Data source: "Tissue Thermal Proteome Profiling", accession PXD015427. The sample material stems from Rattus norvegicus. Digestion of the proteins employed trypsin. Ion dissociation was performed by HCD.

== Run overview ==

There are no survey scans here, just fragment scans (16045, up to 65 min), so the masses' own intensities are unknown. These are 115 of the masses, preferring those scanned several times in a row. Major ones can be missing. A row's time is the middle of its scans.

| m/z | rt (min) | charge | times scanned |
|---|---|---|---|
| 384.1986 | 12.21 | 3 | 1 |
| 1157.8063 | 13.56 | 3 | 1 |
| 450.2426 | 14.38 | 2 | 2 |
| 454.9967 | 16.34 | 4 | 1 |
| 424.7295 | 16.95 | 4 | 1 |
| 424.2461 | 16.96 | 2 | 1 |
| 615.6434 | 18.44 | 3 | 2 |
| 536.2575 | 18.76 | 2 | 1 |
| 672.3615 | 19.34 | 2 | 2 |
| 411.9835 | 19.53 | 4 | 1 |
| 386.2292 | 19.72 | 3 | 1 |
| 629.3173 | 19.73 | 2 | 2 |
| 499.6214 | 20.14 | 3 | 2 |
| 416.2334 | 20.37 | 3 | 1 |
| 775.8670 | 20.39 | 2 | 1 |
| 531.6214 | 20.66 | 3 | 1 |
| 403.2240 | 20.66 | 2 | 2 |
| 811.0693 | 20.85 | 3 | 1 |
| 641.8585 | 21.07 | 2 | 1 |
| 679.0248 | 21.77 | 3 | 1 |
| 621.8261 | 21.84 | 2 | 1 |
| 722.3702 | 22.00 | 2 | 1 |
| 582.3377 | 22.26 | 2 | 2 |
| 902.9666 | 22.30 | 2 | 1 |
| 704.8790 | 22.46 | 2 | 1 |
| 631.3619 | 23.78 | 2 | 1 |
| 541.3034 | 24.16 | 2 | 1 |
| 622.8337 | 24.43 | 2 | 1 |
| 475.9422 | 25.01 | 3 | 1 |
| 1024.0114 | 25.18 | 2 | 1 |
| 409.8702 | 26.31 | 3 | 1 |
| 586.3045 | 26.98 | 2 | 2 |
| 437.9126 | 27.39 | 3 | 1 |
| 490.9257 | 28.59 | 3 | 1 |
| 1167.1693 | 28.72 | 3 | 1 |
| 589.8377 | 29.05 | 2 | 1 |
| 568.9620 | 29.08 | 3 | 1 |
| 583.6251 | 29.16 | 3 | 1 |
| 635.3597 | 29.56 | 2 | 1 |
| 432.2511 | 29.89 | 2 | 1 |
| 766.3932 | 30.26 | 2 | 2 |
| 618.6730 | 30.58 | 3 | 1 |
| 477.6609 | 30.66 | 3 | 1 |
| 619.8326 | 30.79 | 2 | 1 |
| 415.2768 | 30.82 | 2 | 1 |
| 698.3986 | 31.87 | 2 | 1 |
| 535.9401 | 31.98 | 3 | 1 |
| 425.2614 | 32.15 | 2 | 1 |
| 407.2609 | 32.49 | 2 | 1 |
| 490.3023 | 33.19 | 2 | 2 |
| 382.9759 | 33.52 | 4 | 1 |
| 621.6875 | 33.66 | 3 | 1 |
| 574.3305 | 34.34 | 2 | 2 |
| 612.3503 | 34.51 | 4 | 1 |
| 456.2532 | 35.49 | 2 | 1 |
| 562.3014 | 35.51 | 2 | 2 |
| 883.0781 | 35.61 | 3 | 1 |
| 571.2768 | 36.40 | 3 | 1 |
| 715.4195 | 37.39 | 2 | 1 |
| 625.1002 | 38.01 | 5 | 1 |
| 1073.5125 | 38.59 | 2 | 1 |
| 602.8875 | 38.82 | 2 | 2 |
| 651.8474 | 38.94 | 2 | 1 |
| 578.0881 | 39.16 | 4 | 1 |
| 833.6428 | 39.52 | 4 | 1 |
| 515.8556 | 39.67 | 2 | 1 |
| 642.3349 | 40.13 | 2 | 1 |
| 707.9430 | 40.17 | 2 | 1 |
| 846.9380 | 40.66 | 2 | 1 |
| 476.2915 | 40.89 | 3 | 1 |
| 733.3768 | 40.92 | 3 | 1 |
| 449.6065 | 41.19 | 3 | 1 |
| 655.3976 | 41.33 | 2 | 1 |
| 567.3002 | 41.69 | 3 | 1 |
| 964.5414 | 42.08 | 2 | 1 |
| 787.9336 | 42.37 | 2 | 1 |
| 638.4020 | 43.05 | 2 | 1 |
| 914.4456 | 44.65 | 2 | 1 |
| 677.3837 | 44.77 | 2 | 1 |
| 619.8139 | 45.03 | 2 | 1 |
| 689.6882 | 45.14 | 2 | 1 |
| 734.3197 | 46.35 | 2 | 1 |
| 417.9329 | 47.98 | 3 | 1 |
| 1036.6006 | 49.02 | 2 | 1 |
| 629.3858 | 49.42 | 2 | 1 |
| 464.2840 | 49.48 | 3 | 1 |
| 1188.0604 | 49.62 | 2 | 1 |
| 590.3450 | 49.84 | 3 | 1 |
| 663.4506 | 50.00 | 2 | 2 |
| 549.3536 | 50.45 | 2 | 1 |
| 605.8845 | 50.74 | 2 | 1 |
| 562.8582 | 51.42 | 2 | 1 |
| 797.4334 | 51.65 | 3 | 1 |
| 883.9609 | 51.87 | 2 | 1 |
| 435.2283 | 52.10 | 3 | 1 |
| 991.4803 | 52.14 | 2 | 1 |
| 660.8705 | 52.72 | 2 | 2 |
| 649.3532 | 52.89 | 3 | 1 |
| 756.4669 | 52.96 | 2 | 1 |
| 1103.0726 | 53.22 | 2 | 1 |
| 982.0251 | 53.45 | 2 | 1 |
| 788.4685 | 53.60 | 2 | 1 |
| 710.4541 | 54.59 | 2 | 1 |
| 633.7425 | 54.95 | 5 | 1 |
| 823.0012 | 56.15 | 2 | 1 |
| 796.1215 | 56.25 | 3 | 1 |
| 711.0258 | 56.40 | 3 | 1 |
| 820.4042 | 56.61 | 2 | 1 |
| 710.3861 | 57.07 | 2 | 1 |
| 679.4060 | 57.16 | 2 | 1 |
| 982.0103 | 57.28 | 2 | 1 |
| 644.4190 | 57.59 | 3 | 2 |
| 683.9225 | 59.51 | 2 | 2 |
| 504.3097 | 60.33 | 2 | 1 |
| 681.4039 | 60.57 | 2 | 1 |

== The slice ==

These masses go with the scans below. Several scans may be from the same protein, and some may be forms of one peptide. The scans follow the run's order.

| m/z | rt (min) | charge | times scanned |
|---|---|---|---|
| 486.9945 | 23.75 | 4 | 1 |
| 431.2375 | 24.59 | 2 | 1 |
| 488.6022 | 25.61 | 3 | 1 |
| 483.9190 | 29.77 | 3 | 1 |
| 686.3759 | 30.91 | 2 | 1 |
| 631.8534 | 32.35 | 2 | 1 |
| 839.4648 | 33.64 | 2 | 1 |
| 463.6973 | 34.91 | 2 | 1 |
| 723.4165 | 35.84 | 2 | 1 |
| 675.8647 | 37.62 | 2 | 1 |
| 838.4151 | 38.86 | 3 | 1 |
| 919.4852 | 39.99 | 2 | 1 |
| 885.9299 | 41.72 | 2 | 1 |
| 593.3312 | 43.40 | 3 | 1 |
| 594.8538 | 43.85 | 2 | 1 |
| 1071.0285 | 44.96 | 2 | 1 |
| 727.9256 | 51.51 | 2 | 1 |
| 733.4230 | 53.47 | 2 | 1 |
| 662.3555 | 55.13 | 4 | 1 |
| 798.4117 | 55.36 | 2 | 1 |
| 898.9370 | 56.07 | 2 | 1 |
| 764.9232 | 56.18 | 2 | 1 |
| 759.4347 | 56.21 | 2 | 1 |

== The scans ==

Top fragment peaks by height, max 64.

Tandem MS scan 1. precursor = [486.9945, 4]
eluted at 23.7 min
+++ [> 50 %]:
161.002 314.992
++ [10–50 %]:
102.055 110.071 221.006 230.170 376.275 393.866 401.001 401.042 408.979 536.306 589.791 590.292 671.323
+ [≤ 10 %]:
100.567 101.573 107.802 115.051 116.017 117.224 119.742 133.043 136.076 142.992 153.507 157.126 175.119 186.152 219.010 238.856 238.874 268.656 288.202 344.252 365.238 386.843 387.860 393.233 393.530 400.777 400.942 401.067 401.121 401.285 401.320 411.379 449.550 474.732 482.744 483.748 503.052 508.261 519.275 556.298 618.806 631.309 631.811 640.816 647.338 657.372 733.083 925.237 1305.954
Leading candidate: [+229.1629]-YYDHRVDTEC[+57.0215]K[+229.1629] selected as M+1
Estimated confidence: 90%
Protein: SET binding factor 1 (Sbf1, M0RAP5)
Ion assignments: y1 (376.275); y2 (536.306); y2 2+ (268.656); b1 (393.233); b2 (556.298); b3 (671.323); b5 2+ (482.744); b7 2+ (589.791); b7 3+ (393.530); y2-NH3 (519.275); y3-H2O (647.338); b8-H2O 2+ (631.309); a1 (365.238); internal DHRV (508.261); imm(E) (102.055); imm(H) (110.071); imm(C(cam)) (133.043); imm(Y) (136.076); cleaved tag (230.170); b7 3+ M+1 (393.866); b7 2+ M+1 (590.292); b8-H2O 2+ M+1 (631.811)

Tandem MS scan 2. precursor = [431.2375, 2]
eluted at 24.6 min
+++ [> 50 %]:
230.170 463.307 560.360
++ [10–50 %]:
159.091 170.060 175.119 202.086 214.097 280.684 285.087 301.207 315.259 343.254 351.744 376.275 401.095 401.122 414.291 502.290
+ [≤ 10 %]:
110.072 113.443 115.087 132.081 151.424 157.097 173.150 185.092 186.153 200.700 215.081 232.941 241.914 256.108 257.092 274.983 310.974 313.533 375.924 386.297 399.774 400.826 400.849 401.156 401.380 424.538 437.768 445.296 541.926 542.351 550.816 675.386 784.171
Leading candidate: unknown

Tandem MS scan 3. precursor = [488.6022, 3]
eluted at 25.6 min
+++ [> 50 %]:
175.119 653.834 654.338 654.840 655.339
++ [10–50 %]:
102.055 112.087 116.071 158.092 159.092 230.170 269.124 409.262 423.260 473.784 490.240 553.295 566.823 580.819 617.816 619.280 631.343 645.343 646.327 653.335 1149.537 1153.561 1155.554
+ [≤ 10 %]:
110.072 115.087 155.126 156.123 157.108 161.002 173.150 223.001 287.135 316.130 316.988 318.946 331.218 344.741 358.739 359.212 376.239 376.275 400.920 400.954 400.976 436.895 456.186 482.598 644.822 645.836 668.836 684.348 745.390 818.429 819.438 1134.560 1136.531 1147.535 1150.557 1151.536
Leading candidate: [+229.1629]-EK[+229.1629]EEWER
Estimated confidence: 98%
Protein: Intersectin 2 (Itsn2, A0A8I6A8K6)
Ion assignments: y1 (175.119); y3 (490.240); y4 (619.280); y6 2+ (553.295); b1 (359.212); b2 2+ (358.739); b3 2+ (423.260); b5 2+ (580.819); b6 2+ (645.343); y1-H2O (157.108); y1-NH3 (158.092); y2-NH3 (287.135); a1 (331.218); p-H2O 3+ (482.598); imm(E) (102.055); imm(R-NH3) (112.087); imm(W) (159.092); cleaved tag (230.170)

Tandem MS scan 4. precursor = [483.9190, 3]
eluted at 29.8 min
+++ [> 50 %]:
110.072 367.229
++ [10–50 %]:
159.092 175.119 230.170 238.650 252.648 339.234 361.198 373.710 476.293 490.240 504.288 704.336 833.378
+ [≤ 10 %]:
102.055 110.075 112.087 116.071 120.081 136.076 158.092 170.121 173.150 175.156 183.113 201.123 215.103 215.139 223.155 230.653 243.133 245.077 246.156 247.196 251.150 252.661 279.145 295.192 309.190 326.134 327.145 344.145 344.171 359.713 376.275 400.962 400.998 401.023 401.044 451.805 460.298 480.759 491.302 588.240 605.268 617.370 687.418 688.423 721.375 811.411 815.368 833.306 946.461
Leading candidate: [+229.1629]-HHLEVDEWR
Estimated confidence: 99%
Protein: RUS family member 1 (Rusf1, Q499P8)
Ion assignments: y1 (175.119); y2 (361.198); y3 (490.240); y4 (605.268); y5 (704.336); y6 (833.378); y7 (946.461); b1 (367.229); b2 (504.288); b2 2+ (252.648); b3 (617.370); b3 2+ (309.190); b4 2+ (373.710); b6 2+ (480.759); y1-NH3 (158.092); y2-NH3 (344.171); y4-NH3 (588.240); y6-H2O (815.368); a1 (339.234); a2 (476.293); internal VD (215.103); internal LE-CO (215.139); internal HL-CO (223.155); internal LE (243.133); internal DE (245.077); internal HL (251.150); internal EVD-H2O (326.134); internal EVD (344.145); imm(E) (102.055); imm(H) (110.072); imm(R-NH3) (112.087); imm(W) (159.092); cleaved tag (230.170)

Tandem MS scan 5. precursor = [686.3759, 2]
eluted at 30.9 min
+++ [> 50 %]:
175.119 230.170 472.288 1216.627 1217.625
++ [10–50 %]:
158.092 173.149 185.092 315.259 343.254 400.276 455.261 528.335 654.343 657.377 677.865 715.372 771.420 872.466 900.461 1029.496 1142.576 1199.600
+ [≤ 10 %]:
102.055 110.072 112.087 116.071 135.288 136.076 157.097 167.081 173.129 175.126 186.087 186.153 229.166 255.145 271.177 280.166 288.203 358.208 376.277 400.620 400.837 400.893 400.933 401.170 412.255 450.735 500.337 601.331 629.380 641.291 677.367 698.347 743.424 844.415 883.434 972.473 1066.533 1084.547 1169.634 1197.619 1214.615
Leading candidate: [+229.1629]-IGQENEPSIR
Estimated confidence: 99%
Protein: Alpha/beta-tubulin-N-acetyltransferase 9 (Nat9, F7FH79)
Ion assignments: y1 (175.119); y2 (288.203); y4 (472.288); y5 (601.331); y6 (715.372); y7 (844.415); y8 (972.473); y9 (1029.496); b1 (343.254); b2 (400.276); b3 (528.335); b4 (657.377); b5 (771.420); b6 (900.461); b8 (1084.547); y1-NH3 (158.092); y2-NH3 (271.177); y3-NH3 (358.208); y4-NH3 (455.261); y6-NH3 (698.347); b6-NH3 (883.434); b8-H2O (1066.533); a1 (315.259); a3 (500.337); a4 (629.380); a5 (743.424); a6 (872.466); p-H2O 2+ (677.367); p-NH3 2+ (677.865); internal PS-CO (157.097); internal PS-H2O (167.081); internal PS (185.092); internal GQ (186.087); imm(E) (102.055); imm(R-NH3) (112.087); cleaved tag (230.170)

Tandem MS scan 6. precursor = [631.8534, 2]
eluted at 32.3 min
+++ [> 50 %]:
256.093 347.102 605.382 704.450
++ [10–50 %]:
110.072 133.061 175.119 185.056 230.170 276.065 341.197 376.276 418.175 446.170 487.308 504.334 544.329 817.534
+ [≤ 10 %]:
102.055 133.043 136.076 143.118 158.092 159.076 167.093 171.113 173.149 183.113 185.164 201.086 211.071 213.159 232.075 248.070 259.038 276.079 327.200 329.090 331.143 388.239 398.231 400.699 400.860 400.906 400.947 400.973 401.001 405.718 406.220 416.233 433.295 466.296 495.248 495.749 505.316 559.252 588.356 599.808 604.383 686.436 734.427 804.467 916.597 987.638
Leading candidate: DC[+57.0215]AVIVTQK[+229.1629]
Estimated confidence: 99%
Protein: Proteasome subunit alpha type-6 (Psma6, P60901)
Ion assignments: y1 (376.276); y2 (504.334); y3 (605.382); y4 (704.450); y5 (817.534); y6 (916.597); y7 (987.638); b2 (276.065); b3 (347.102); b4 (446.170); b5 (559.252); y2-NH3 (487.308); y3-NH3 (588.356); y4-H2O (686.436); b3-H2O (329.090); a2 (248.070); a4 (418.175); internal AV-CO (143.118); internal AV (171.113); internal VI-CO (185.164); internal VI (213.159); internal C[+57.0215]A (232.075); internal C[+57.0215]AV (331.143); imm(C(cam)) (133.043); cleaved tag (230.170)

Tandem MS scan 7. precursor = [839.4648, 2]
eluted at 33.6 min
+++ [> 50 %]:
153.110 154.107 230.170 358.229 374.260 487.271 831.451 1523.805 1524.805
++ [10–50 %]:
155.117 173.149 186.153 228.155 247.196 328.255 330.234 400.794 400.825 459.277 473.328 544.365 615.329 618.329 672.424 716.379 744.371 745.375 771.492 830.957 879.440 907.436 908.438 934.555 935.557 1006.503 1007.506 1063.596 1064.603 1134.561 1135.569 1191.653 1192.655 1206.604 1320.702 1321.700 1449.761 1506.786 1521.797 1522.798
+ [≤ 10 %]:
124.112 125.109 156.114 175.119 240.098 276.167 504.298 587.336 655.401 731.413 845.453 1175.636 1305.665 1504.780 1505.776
Leading candidate: [+229.1629]-QEPPGDPSPAPK[+229.1629]
Estimated confidence: 30%
Protein: Basic helix-loop-helix family, member e41 (Bhlhe41, A0A8I6GLD9), if the peptide is right
Ion assignments: y2 (473.328); y3 (544.365); y10 (1191.653); y11 (1320.702); b1 (358.229); b2 (487.271); b9 (1134.561); a1 (330.234); a2 (459.277); p-NH3 2+ (830.957); cleaved tag (230.170)

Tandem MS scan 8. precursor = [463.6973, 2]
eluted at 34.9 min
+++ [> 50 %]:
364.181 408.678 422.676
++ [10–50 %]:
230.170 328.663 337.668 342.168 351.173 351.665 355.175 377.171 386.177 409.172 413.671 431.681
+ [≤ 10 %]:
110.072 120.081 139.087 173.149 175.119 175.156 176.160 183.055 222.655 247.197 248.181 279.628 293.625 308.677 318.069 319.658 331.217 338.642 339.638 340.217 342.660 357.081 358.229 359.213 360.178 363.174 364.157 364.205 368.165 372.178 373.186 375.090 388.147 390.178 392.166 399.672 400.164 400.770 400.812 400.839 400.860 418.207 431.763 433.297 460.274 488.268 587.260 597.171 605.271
Leading candidate: unidentified

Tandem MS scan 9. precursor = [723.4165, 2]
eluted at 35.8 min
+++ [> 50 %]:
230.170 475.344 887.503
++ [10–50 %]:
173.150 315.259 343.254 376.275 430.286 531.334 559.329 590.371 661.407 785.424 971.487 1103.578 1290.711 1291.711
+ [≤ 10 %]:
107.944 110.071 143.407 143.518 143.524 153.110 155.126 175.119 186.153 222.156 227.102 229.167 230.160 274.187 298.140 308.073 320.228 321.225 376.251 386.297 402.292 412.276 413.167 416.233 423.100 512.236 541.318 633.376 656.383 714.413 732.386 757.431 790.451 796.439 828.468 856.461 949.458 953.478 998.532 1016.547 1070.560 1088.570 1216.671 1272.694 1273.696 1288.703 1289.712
Leading candidate: [+229.1629]-ISEPEADVK[+229.1629]
Estimated confidence: 99%
Protein: E3 ubiquitin-protein ligase listerin (Ltn1, F1M9Q3)
Ion assignments: y1 (376.275); y2 (475.344); y3 (590.371); y4 (661.407); y5 (790.451); y6 (887.503); y7 (1016.547); y8 (1103.578); b1 (343.254); b2 (430.286); b3 (559.329); b4 (656.383); b5 (785.424); b6 (856.461); b7 (971.487); b8 (1070.560); y7-H2O (998.532); b2-H2O (412.276); b3-H2O (541.318); b7-H2O (953.478); a1 (315.259); a2 (402.292); a3 (531.334); a5 (757.431); a6 (828.468); p-H2O 2+ (714.413); internal EP (227.102); internal PEA (298.140); internal PEAD (413.167); internal PEADV (512.236); cleaved tag (230.170)

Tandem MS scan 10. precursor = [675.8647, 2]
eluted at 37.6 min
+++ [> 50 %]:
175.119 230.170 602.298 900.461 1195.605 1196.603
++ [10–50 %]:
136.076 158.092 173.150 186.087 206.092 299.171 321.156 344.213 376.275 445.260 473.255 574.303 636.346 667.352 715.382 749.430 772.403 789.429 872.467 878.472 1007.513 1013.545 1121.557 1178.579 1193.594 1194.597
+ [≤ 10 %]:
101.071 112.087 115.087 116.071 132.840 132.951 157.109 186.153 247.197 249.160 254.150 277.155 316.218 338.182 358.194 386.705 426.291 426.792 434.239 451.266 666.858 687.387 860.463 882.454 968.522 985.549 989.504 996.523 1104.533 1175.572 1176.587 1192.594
Leading candidate: [+229.1629]-NEELGQLYR
Estimated confidence: 99%
Protein: Pyridoxine-5'-phosphate oxidase (Pnpo, O88794)
Ion assignments: y1 (175.119); y2 (338.182); y3 (451.266); y5 (636.346); y6 (749.430); y7 (878.472); y8 (1007.513); b1 (344.213); b2 (473.255); b3 (602.298); b4 (715.382); b5 (772.403); b6 (900.461); b7 (1013.545); y1-H2O (157.109); y1-NH3 (158.092); y2-NH3 (321.156); y3-NH3 (434.239); y7-H2O (860.463); y8-H2O (989.504); b6-H2O (882.454); b7-NH3 (996.523); a1 (316.218); a2 (445.260); a3 (574.303); a4 (687.387); a6 (872.467); a7 (985.549); p-H2O 2+ (666.858); p-NH3 2+ (667.352); internal GQ (186.087); internal LY-CO (249.160); internal LY (277.155); internal LGQ (299.171); imm(Q) (101.071); imm(R-NH3) (112.087); imm(Y) (136.076); cleaved tag (230.170)

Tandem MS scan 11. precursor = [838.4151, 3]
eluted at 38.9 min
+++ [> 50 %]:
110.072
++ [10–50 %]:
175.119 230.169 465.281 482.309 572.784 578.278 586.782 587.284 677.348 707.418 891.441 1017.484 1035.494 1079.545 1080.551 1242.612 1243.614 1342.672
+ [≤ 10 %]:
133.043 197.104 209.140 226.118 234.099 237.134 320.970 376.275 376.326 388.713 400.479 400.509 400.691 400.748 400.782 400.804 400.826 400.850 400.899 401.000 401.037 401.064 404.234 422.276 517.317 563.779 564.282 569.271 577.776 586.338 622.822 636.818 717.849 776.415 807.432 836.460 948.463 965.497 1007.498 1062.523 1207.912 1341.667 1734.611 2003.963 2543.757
Leading candidate: [+229.1629]-SSLC[+57.0215]VN[+0.9840]GSHVYNEEPQPPLR
Estimated confidence: 99%
Protein: Rab11 family-interacting protein 5 (Rab11fip5, A0A0G2K1W1)
Ion assignments: y1 (175.119); y4 (482.309); y6 (707.418); y7 (836.460); y8 (965.497); y9 (1079.545); y10 (1242.612); y11 (1341.667); b2 (404.234); b3 (517.317); b4 (677.348); b5 (776.415); b6 (891.441); b7 (948.463); b8 (1035.494); b9 2+ (586.782); b11 2+ (717.849); y4-NH3 (465.281); y9-NH3 (1062.523); b8-H2O (1017.484); b9-H2O 2+ (577.776); a8 (1007.498); internal HV-CO (209.140); internal PQ (226.118); internal HV (237.134); imm(H) (110.072); imm(C(cam)) (133.043); cleaved tag (230.169); b9 2+ M+1 (587.284); y9 M+1 (1080.551); y10 M+1 (1243.614); y11 M+1 (1342.672)

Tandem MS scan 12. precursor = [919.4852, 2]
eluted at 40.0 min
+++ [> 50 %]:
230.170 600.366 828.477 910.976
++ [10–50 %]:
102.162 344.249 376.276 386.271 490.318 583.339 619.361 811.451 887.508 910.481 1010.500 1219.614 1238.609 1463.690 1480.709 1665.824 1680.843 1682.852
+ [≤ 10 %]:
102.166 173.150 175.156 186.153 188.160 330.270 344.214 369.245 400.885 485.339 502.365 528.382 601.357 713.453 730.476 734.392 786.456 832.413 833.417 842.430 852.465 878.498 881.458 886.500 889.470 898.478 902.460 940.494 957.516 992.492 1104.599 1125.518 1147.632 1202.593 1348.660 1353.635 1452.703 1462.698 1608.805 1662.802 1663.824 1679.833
Leading candidate: [+229.1629]-RVDIDEFDENK[+229.1629]
Estimated confidence: 99%
Protein: Actin-related protein 2/3 complex subunit 5-like protein (Arpc5l, A1L108)
Ion assignments: y1 (376.276); y2 (490.318); y3 (619.361); y4 (734.392); y5 (881.458); y6 (1010.500); y7 (1125.518); y8 (1238.609); y9 (1353.635); y10 (1452.703); b1 (386.271); b2 (485.339); b3 (600.366); b4 (713.453); b5 (828.477); b6 (957.516); b8 (1219.614); b9 (1348.660); b10 (1462.698); y6-H2O (992.492); b3-NH3 (583.339); b5-NH3 (811.451); b6-NH3 (940.494); b8-NH3 (1202.593); p-H2O 2+ (910.481); p-NH3 2+ (910.976); cleaved tag (230.170); b10 M+1 (1463.690)

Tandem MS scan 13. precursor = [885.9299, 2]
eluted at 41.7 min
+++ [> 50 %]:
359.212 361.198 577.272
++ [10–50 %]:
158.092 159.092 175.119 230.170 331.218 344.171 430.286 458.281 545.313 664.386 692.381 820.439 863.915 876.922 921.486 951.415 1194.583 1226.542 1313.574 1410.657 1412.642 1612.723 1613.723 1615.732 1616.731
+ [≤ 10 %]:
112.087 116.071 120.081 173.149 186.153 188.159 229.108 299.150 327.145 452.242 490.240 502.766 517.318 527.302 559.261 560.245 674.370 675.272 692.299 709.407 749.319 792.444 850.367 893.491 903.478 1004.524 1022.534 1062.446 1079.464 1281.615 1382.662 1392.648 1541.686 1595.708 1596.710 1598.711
Leading candidate: [+229.1629]-EVSFQTTGDSEWR
Estimated confidence: 99%
Protein: Complement component 1 Q subcomponent-binding protein, mitochondrial (C1qbp, O35796)
Ion assignments: y1 (175.119); y2 (361.198); y3 (490.240); y4 (577.272); y5 (692.299); y6 (749.319); y7 (850.367); y8 (951.415); y9 (1079.464); y10 (1226.542); y11 (1313.574); y12 (1412.642); b1 (359.212); b2 (458.281); b3 (545.313); b4 (692.381); b5 (820.439); b6 (921.486); b7 (1022.534); b9 (1194.583); b10 (1281.615); b11 (1410.657); y1-NH3 (158.092); y2-NH3 (344.171); y4-H2O (559.261); y4-NH3 (560.245); y5-NH3 (675.272); y9-NH3 (1062.446); b3-H2O (527.302); b4-H2O (674.370); b6-H2O (903.478); b7-H2O (1004.524); b11-H2O (1392.648); a1 (331.218); a2 (430.286); a3 (517.318); a4 (664.386); a5 (792.444); a6 (893.491); a11 (1382.662); p-H2O 2+ (876.922); imm(R-NH3) (112.087); imm(F) (120.081); imm(W) (159.092); cleaved tag (230.170)

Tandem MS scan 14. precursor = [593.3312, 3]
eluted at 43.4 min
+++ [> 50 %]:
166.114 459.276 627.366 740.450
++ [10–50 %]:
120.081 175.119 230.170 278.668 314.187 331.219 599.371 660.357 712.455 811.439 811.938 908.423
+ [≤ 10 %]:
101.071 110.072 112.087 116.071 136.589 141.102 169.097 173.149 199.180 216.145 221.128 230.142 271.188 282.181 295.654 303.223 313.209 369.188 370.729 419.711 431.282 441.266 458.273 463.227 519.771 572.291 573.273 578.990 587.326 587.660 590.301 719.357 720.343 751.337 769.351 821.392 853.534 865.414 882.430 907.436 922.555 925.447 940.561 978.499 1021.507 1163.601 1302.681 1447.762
Leading candidate: [+229.1629]-TQPALLSTFSGDRR
Estimated confidence: 99%
Protein: Phosphatidylinositol-glycan-specific phospholipase D (Gpld1, A6KLE5)
Ion assignments: y1 (175.119); y2 2+ (166.114); y5 (590.301); y5 2+ (295.654); y6 2+ (369.188); y7 2+ (419.711); y8 (925.447); y8 2+ (463.227); y9 2+ (519.771); y12 2+ (660.357); b1 (331.219); b2 (459.276); b4 (627.366); b5 (740.450); b6 (853.534); b7 (940.561); b12 (1447.762); y2-H2O (313.209); y5-H2O (572.291); y5-NH3 (573.273); y6-H2O (719.357); y6-NH3 (720.343); y7-NH3 (821.392); y8-H2O (907.436); y8-NH3 (908.423); y9-NH3 (1021.507); y12-NH3 (1302.681); b2-H2O (441.266); b7-H2O (922.555); a1 (303.223); a2 (431.282); a4 (599.371); a5 (712.455); p-H2O 3+ (587.326); p-NH3 3+ (587.660); internal PA-CO (141.102); internal PA (169.097); internal PAL (282.181); imm(Q) (101.071); imm(R-NH3) (112.087); imm(F) (120.081); cleaved tag (230.170)

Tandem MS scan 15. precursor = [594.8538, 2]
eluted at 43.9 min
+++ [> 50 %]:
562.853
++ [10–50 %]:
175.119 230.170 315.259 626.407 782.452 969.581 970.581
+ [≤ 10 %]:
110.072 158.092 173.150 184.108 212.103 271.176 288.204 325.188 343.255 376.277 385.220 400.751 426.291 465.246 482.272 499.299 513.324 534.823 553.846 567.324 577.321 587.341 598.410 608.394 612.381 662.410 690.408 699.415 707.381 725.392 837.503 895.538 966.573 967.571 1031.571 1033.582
Leading candidate: [+229.1629]-IM[+15.9949]SIPNLR
Estimated confidence: 90%
Other contenders: [+229.1629]-LM[+15.9949]SLPNIR - 10%
Protein: Dynactin subunit 4 (Dctn4, Q9QUR2)
Ion assignments under the best match: y1 (175.119); y2 (288.204); y4 (499.299); y5 (612.381); y6 (699.415); b1 (343.255); b3 (577.321); b4 (690.408); y1-NH3 (158.092); y2-NH3 (271.176); y3-NH3 (385.220); y4-NH3 (482.272); y7-CH4SO (782.452); b2-CH4SO (426.291); b3-CH4SO (513.324); b4-CH4SO (626.407); b6-CH4SO (837.503); a1 (315.259); a4 (662.410); p-CH4SO 2+ (562.853); internal IPN (325.188); cleaved tag (230.170)

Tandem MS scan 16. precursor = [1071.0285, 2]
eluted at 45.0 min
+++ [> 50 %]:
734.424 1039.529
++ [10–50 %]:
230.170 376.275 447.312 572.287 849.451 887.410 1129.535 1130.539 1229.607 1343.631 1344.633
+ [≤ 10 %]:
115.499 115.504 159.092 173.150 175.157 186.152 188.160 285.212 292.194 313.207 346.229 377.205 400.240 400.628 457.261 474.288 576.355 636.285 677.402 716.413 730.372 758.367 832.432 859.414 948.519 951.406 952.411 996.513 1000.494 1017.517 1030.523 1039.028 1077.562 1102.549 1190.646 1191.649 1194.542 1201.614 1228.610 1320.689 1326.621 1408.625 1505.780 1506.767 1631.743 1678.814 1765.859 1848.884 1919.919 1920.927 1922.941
Leading candidate: [+229.1629]-M[+15.9949]SGDWELEVN[+0.9840]GTEAK[+229.1629]
Estimated confidence: 99%
Protein: Complement component 1 Q subcomponent-binding protein, mitochondrial (C1qbp, O35796)
Ion assignments: y1 (376.275); y2 (447.312); y3 (576.355); y4 (677.402); y5 (734.424); y6 (849.451); y7 (948.519); y8 (1077.562); y9 (1190.646); y11 (1505.780); b1 (377.205); b4 (636.285); b6 (951.406); y5-H2O (716.413); y6-NH3 (832.432); b2-CH4SO (400.240); b3-CH4SO (457.261); b4-CH4SO (572.287); b5-CH4SO (758.367); b6-CH4SO (887.410); b7-CH4SO (1000.494); b8-CH4SO (1129.535); b9-CH4SO (1228.610); b10-CH4SO (1343.631); p-CH4SO 2+ (1039.028); imm(W) (159.092); cleaved tag (230.170); b6 M+1 (952.411); b8-CH4SO M+1 (1130.539); y9 M+1 (1191.649); b10-CH4SO M+1 (1344.633)

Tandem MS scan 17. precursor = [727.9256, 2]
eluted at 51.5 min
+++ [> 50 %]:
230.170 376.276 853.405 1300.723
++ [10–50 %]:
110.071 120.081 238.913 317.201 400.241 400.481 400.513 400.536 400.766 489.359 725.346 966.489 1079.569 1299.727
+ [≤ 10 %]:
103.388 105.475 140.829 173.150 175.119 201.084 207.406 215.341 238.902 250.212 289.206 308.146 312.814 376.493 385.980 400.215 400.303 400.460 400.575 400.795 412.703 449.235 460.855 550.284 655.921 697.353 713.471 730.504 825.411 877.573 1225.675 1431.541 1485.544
Leading candidate: [+229.1629]-SC[+57.0215]TFQLLK[+229.1629]
Estimated confidence: 98%
Protein: SET binding factor 1 (Sbf1, M0RAP5)
Ion assignments: y1 (376.276); y2 (489.359); y4 (730.504); y5 (877.573); b1 (317.201); b4 (725.346); b5 (853.405); b6 (966.489); b7 (1079.569); y4-NH3 (713.471); a1 (289.206); a2 (449.235); a3 (550.284); a4 (697.353); a5 (825.411); imm(F) (120.081); cleaved tag (230.170)

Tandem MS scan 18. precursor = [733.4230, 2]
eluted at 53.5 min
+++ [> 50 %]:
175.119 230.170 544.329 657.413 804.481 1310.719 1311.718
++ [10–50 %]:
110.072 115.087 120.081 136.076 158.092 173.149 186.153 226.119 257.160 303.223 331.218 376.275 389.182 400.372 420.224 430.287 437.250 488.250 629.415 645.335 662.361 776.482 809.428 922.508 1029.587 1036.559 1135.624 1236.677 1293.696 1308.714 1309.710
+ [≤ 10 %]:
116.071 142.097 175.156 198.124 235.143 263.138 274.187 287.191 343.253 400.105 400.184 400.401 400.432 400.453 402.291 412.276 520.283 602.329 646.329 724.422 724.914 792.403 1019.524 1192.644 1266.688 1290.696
Leading candidate: [+229.1629]-TVNLFPQYVR
Estimated confidence: 99%
Protein: Secernin 3 (Scrn3, A0A0G2K189)
Ion assignments: y1 (175.119); y2 (274.187); y3 (437.250); y5 (662.361); y6 (809.428); y7 (922.508); y8 (1036.559); y9 (1135.624); b1 (331.218); b2 (430.287); b3 (544.329); b4 (657.413); b5 (804.481); b7 (1029.587); b8 (1192.644); y1-NH3 (158.092); y2-NH3 (257.160); y3-NH3 (420.224); y5-NH3 (645.335); y6-NH3 (792.403); y8-NH3 (1019.524); b2-H2O (412.276); a1 (303.223); a2 (402.291); a4 (629.415); a5 (776.482); p-H2O 2+ (724.422); p-NH3 2+ (724.914); internal PQ-CO (198.124); internal PQ (226.119); internal YV-CO (235.143); internal YV (263.138); internal PQY (389.182); internal PQYV (488.250); imm(F) (120.081); imm(Y) (136.076); cleaved tag (230.170)

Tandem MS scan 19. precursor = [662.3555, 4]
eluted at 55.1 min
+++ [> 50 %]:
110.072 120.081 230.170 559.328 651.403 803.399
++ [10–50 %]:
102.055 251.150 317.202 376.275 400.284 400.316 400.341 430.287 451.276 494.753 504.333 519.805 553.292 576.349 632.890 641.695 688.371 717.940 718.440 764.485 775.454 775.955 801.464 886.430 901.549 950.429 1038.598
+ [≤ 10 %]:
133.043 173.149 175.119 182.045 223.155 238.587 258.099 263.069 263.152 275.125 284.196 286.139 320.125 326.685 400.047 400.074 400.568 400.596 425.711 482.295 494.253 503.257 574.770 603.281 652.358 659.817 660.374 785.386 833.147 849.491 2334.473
Leading candidate: [+229.1629]-SLEEDM[+15.9949]FDGLILHHLFQK[+229.1629]
Estimated confidence: 99%
Protein: Parvin, gamma (Parvg, A0ABK0M1T9)
Ion assignments: y1 (376.275); y2 (504.333); y3 (651.403); y4 (764.485); y5 (901.549); y5 2+ (451.276); y6 (1038.598); y6 2+ (519.805); y7 2+ (576.349); y8 2+ (632.890); y10 2+ (717.940); y11 2+ (775.454); b1 (317.202); b2 (430.287); b3 (559.328); b4 (688.371); b5 (803.399); b6 (950.429); b5-H2O (785.386); b6-CH4SO (886.430); a4 (660.374); internal LH-CO (223.155); internal LH (251.150); internal DM[+15.9949] (263.069); internal HH (275.125); internal GLI (284.196); internal DGL (286.139); internal FDG (320.125); imm(E) (102.055); imm(H) (110.072); imm(F) (120.081); cleaved tag (230.170); y10 2+ M+1 (718.440); y11 2+ M+1 (775.955)

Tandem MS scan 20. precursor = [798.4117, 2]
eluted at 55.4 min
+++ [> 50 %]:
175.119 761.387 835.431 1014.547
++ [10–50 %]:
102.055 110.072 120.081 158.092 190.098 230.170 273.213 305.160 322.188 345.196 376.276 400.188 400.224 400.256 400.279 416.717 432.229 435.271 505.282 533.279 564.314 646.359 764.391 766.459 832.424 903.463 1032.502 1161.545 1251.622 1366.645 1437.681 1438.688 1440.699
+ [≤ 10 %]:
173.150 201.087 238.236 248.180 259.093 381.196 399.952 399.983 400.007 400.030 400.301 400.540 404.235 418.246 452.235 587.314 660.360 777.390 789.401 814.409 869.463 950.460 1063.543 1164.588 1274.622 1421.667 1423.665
Leading candidate: [+229.1629]-DSTLDAAEEIFR
Estimated confidence: 99%
Protein: Kynurenine--oxoglutarate transaminase 3 (Kyat3, Q58FK9)
Ion assignments: y1 (175.119); y2 (322.188); y3 (435.271); y4 (564.314); y6 (764.391); y7 (835.431); y8 (950.460); y9 (1063.543); y10 (1164.588); y11 (1251.622); b1 (345.196); b2 (432.229); b3 (533.279); b4 (646.359); b5 (761.387); b6 (832.424); b7 (903.463); b8 (1032.502); b9 (1161.545); b10 (1274.622); y1-NH3 (158.092); y2-NH3 (305.160); y3-NH3 (418.246); b6-H2O (814.409); a2 (404.235); a3 (505.282); p-H2O 2+ (789.401); internal AE (201.087); internal EE (259.093); imm(E) (102.055); imm(F) (120.081); cleaved tag (230.170)

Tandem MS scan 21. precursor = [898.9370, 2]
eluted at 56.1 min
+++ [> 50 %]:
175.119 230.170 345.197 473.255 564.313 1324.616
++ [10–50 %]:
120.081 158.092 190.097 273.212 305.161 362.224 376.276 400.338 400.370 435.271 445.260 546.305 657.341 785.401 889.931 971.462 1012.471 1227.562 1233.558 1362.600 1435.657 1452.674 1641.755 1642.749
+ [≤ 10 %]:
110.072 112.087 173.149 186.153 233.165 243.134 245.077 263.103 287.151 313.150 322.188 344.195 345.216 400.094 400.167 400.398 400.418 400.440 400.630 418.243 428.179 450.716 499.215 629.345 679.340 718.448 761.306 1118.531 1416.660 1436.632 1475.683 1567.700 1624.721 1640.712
Leading candidate: [+229.1629]-DQPSQDAFDELFR
Estimated confidence: 99%
Protein: Parvin, gamma (Parvg, A0ABK0M1T9)
Ion assignments: y1 (175.119); y2 (322.188); y3 (435.271); y4 (564.313); y5 (679.340); y8 (1012.471); y10 (1227.562); y11 (1324.616); y12 (1452.674); b1 (345.197); b2 (473.255); b4 (657.341); b5 (785.401); b7 (971.462); b8 (1118.531); b9 (1233.558); b10 (1362.600); b11 (1475.683); y1-NH3 (158.092); y2-NH3 (305.161); y3-NH3 (418.243); y4-H2O (546.305); y12-NH3 (1435.657); a2 (445.260); a4 (629.345); p-H2O 2+ (889.931); internal EL (243.134); internal DE (245.077); internal FD (263.103); internal QPS (313.150); internal PSQD (428.179); internal PSQDA (499.215); imm(R-NH3) (112.087); imm(F) (120.081); cleaved tag (230.170)

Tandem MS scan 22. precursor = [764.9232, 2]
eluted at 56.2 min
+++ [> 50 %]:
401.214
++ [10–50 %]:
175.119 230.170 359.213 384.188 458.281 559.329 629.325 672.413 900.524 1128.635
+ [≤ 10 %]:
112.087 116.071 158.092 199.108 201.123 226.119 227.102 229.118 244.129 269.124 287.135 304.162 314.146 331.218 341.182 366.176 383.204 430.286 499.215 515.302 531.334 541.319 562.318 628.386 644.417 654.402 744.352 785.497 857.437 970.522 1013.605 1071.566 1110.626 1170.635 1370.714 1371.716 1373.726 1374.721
Leading candidate: [+229.1629]-EVTILDLDPER
Estimated confidence: 99%
Protein: Tenascin XB (Tnxb, A0A8I6AJ44)
Ion assignments: y1 (175.119); y2 (304.162); y3 (401.214); y5 (629.325); y6 (744.352); y7 (857.437); y8 (970.522); y9 (1071.566); y10 (1170.635); b1 (359.213); b2 (458.281); b3 (559.329); b4 (672.413); b5 (785.497); b6 (900.524); b7 (1013.605); b8 (1128.635); y1-NH3 (158.092); y2-NH3 (287.135); y3-H2O (383.204); y3-NH3 (384.188); y4-NH3 (499.215); b3-H2O (541.319); b4-H2O (654.402); b8-H2O (1110.626); a1 (331.218); a2 (430.286); a3 (531.334); a4 (644.417); internal PE-CO (199.108); internal VT (201.123); internal PE (227.102); internal LD (229.118); imm(R-NH3) (112.087); cleaved tag (230.170)

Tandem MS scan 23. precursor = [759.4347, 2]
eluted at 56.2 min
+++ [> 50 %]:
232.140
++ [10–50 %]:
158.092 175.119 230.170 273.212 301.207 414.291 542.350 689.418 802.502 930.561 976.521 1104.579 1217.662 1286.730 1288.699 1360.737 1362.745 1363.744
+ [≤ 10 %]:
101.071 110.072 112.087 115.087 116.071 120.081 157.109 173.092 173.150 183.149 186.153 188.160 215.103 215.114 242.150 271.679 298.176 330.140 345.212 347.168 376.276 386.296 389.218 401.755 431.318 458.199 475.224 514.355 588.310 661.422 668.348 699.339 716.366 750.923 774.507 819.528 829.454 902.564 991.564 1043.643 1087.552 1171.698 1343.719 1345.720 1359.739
Leading candidate: [+229.1629]-ALQFLQLQDGR
Estimated confidence: 99%
Protein: Phosphatidylinositol-glycan-specific phospholipase D (Gpld1, A6KLE5)
Ion assignments: y1 (175.119); y2 (232.140); y3 (347.168); y4 (475.224); y5 (588.310); y6 (716.366); y7 (829.454); y8 (976.521); y9 (1104.579); y10 (1217.662); b1 (301.207); b2 (414.291); b3 (542.350); b4 (689.418); b5 (802.502); b6 (930.561); b7 (1043.643); b8 (1171.698); b9 (1286.730); y1-H2O (157.109); y1-NH3 (158.092); y2-NH3 (215.114); y3-NH3 (330.140); y4-NH3 (458.199); y6-NH3 (699.339); y9-NH3 (1087.552); a1 (273.212); a2 (386.296); a3 (514.355); a4 (661.422); a5 (774.507); a6 (902.564); p-NH3 2+ (750.923); internal LQ (242.150); internal LQF (389.218); imm(Q) (101.071); imm(R-NH3) (112.087); imm(F) (120.081); cleaved tag (230.170)

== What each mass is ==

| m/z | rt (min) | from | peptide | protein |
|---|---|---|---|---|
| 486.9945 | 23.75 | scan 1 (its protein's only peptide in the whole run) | [+229.1629]-YYDHRVDTEC[+57.0215]K[+229.1629] selected as M+1 | Sbf1 (rests on one peptide) |
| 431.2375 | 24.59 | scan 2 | unknown | - |
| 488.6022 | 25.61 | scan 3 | [+229.1629]-EK[+229.1629]EEWER | Itsn2 |
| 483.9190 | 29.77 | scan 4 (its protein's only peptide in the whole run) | [+229.1629]-HHLEVDEWR | Rusf1 (rests on one peptide) |
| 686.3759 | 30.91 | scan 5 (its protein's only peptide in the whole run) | [+229.1629]-IGQENEPSIR | Nat9 (rests on one peptide) |
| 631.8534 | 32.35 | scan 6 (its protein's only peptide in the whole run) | DC[+57.0215]AVIVTQK[+229.1629] | Psma6 (rests on one peptide) |
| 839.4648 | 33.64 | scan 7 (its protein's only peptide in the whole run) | [+229.1629]-QEPPGDPSPAPK[+229.1629] (only a guess) | Bhlhe41, if the peptide is right (rests on one peptide) |
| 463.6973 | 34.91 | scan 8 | unknown | - |
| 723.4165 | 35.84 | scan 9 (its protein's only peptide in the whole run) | [+229.1629]-ISEPEADVK[+229.1629] | Ltn1 (rests on one peptide) |
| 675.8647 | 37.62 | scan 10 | [+229.1629]-NEELGQLYR | Pnpo |
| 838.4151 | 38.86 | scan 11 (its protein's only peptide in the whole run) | [+229.1629]-SSLC[+57.0215]VN[+0.9840]GSHVYNEEPQPPLR | Rab11fip5 (rests on one peptide) |
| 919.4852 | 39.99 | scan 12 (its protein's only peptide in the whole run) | [+229.1629]-RVDIDEFDENK[+229.1629] | Arpc5l (rests on one peptide) |
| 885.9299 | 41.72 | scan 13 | [+229.1629]-EVSFQTTGDSEWR | C1qbp |
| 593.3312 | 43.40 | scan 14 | [+229.1629]-TQPALLSTFSGDRR | Gpld1 |
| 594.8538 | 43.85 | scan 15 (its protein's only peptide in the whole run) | [+229.1629]-IM[+15.9949]SIPNLR | Dctn4 (rests on one peptide) |
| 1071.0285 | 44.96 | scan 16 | [+229.1629]-M[+15.9949]SGDWELEVN[+0.9840]GTEAK[+229.1629] | C1qbp |
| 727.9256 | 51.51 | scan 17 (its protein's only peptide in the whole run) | [+229.1629]-SC[+57.0215]TFQLLK[+229.1629] | Sbf1 (rests on one peptide) |
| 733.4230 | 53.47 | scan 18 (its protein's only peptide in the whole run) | [+229.1629]-TVNLFPQYVR | Scrn3 (rests on one peptide) |
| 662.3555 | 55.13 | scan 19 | [+229.1629]-SLEEDM[+15.9949]FDGLILHHLFQK[+229.1629] | Parvg |
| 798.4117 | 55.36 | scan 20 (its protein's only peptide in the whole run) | [+229.1629]-DSTLDAAEEIFR | Kyat3 (rests on one peptide) |
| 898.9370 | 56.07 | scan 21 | [+229.1629]-DQPSQDAFDELFR | Parvg |
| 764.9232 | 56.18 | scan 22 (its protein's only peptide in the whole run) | [+229.1629]-EVTILDLDPER | Tnxb (rests on one peptide) |
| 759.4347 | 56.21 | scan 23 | [+229.1629]-ALQFLQLQDGR | Gpld1 |

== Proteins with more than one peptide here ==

- Scans 1 and 17: 2 peptides of SET binding factor 1 (Sbf1, M0RAP5). These scans cover residues 985-992 and 1820-1830 of its 1893 residues.
- Scans 13 and 16: 2 peptides of Complement component 1 Q subcomponent-binding protein, mitochondrial (C1qbp, O35796). These scans cover residues 103-117 and 205-217 of its 279 residues.
- Scans 14 and 23: 2 peptides of Phosphatidylinositol-glycan-specific phospholipase D (Gpld1, A6KLE5). These scans cover residues 36-46 and 704-717 of its 843 residues.
- Scans 19 and 21: 2 peptides of Parvin, gamma (Parvg, A0ABK0M1T9). These scans cover residues 67-84 and 191-203 of its 389 residues.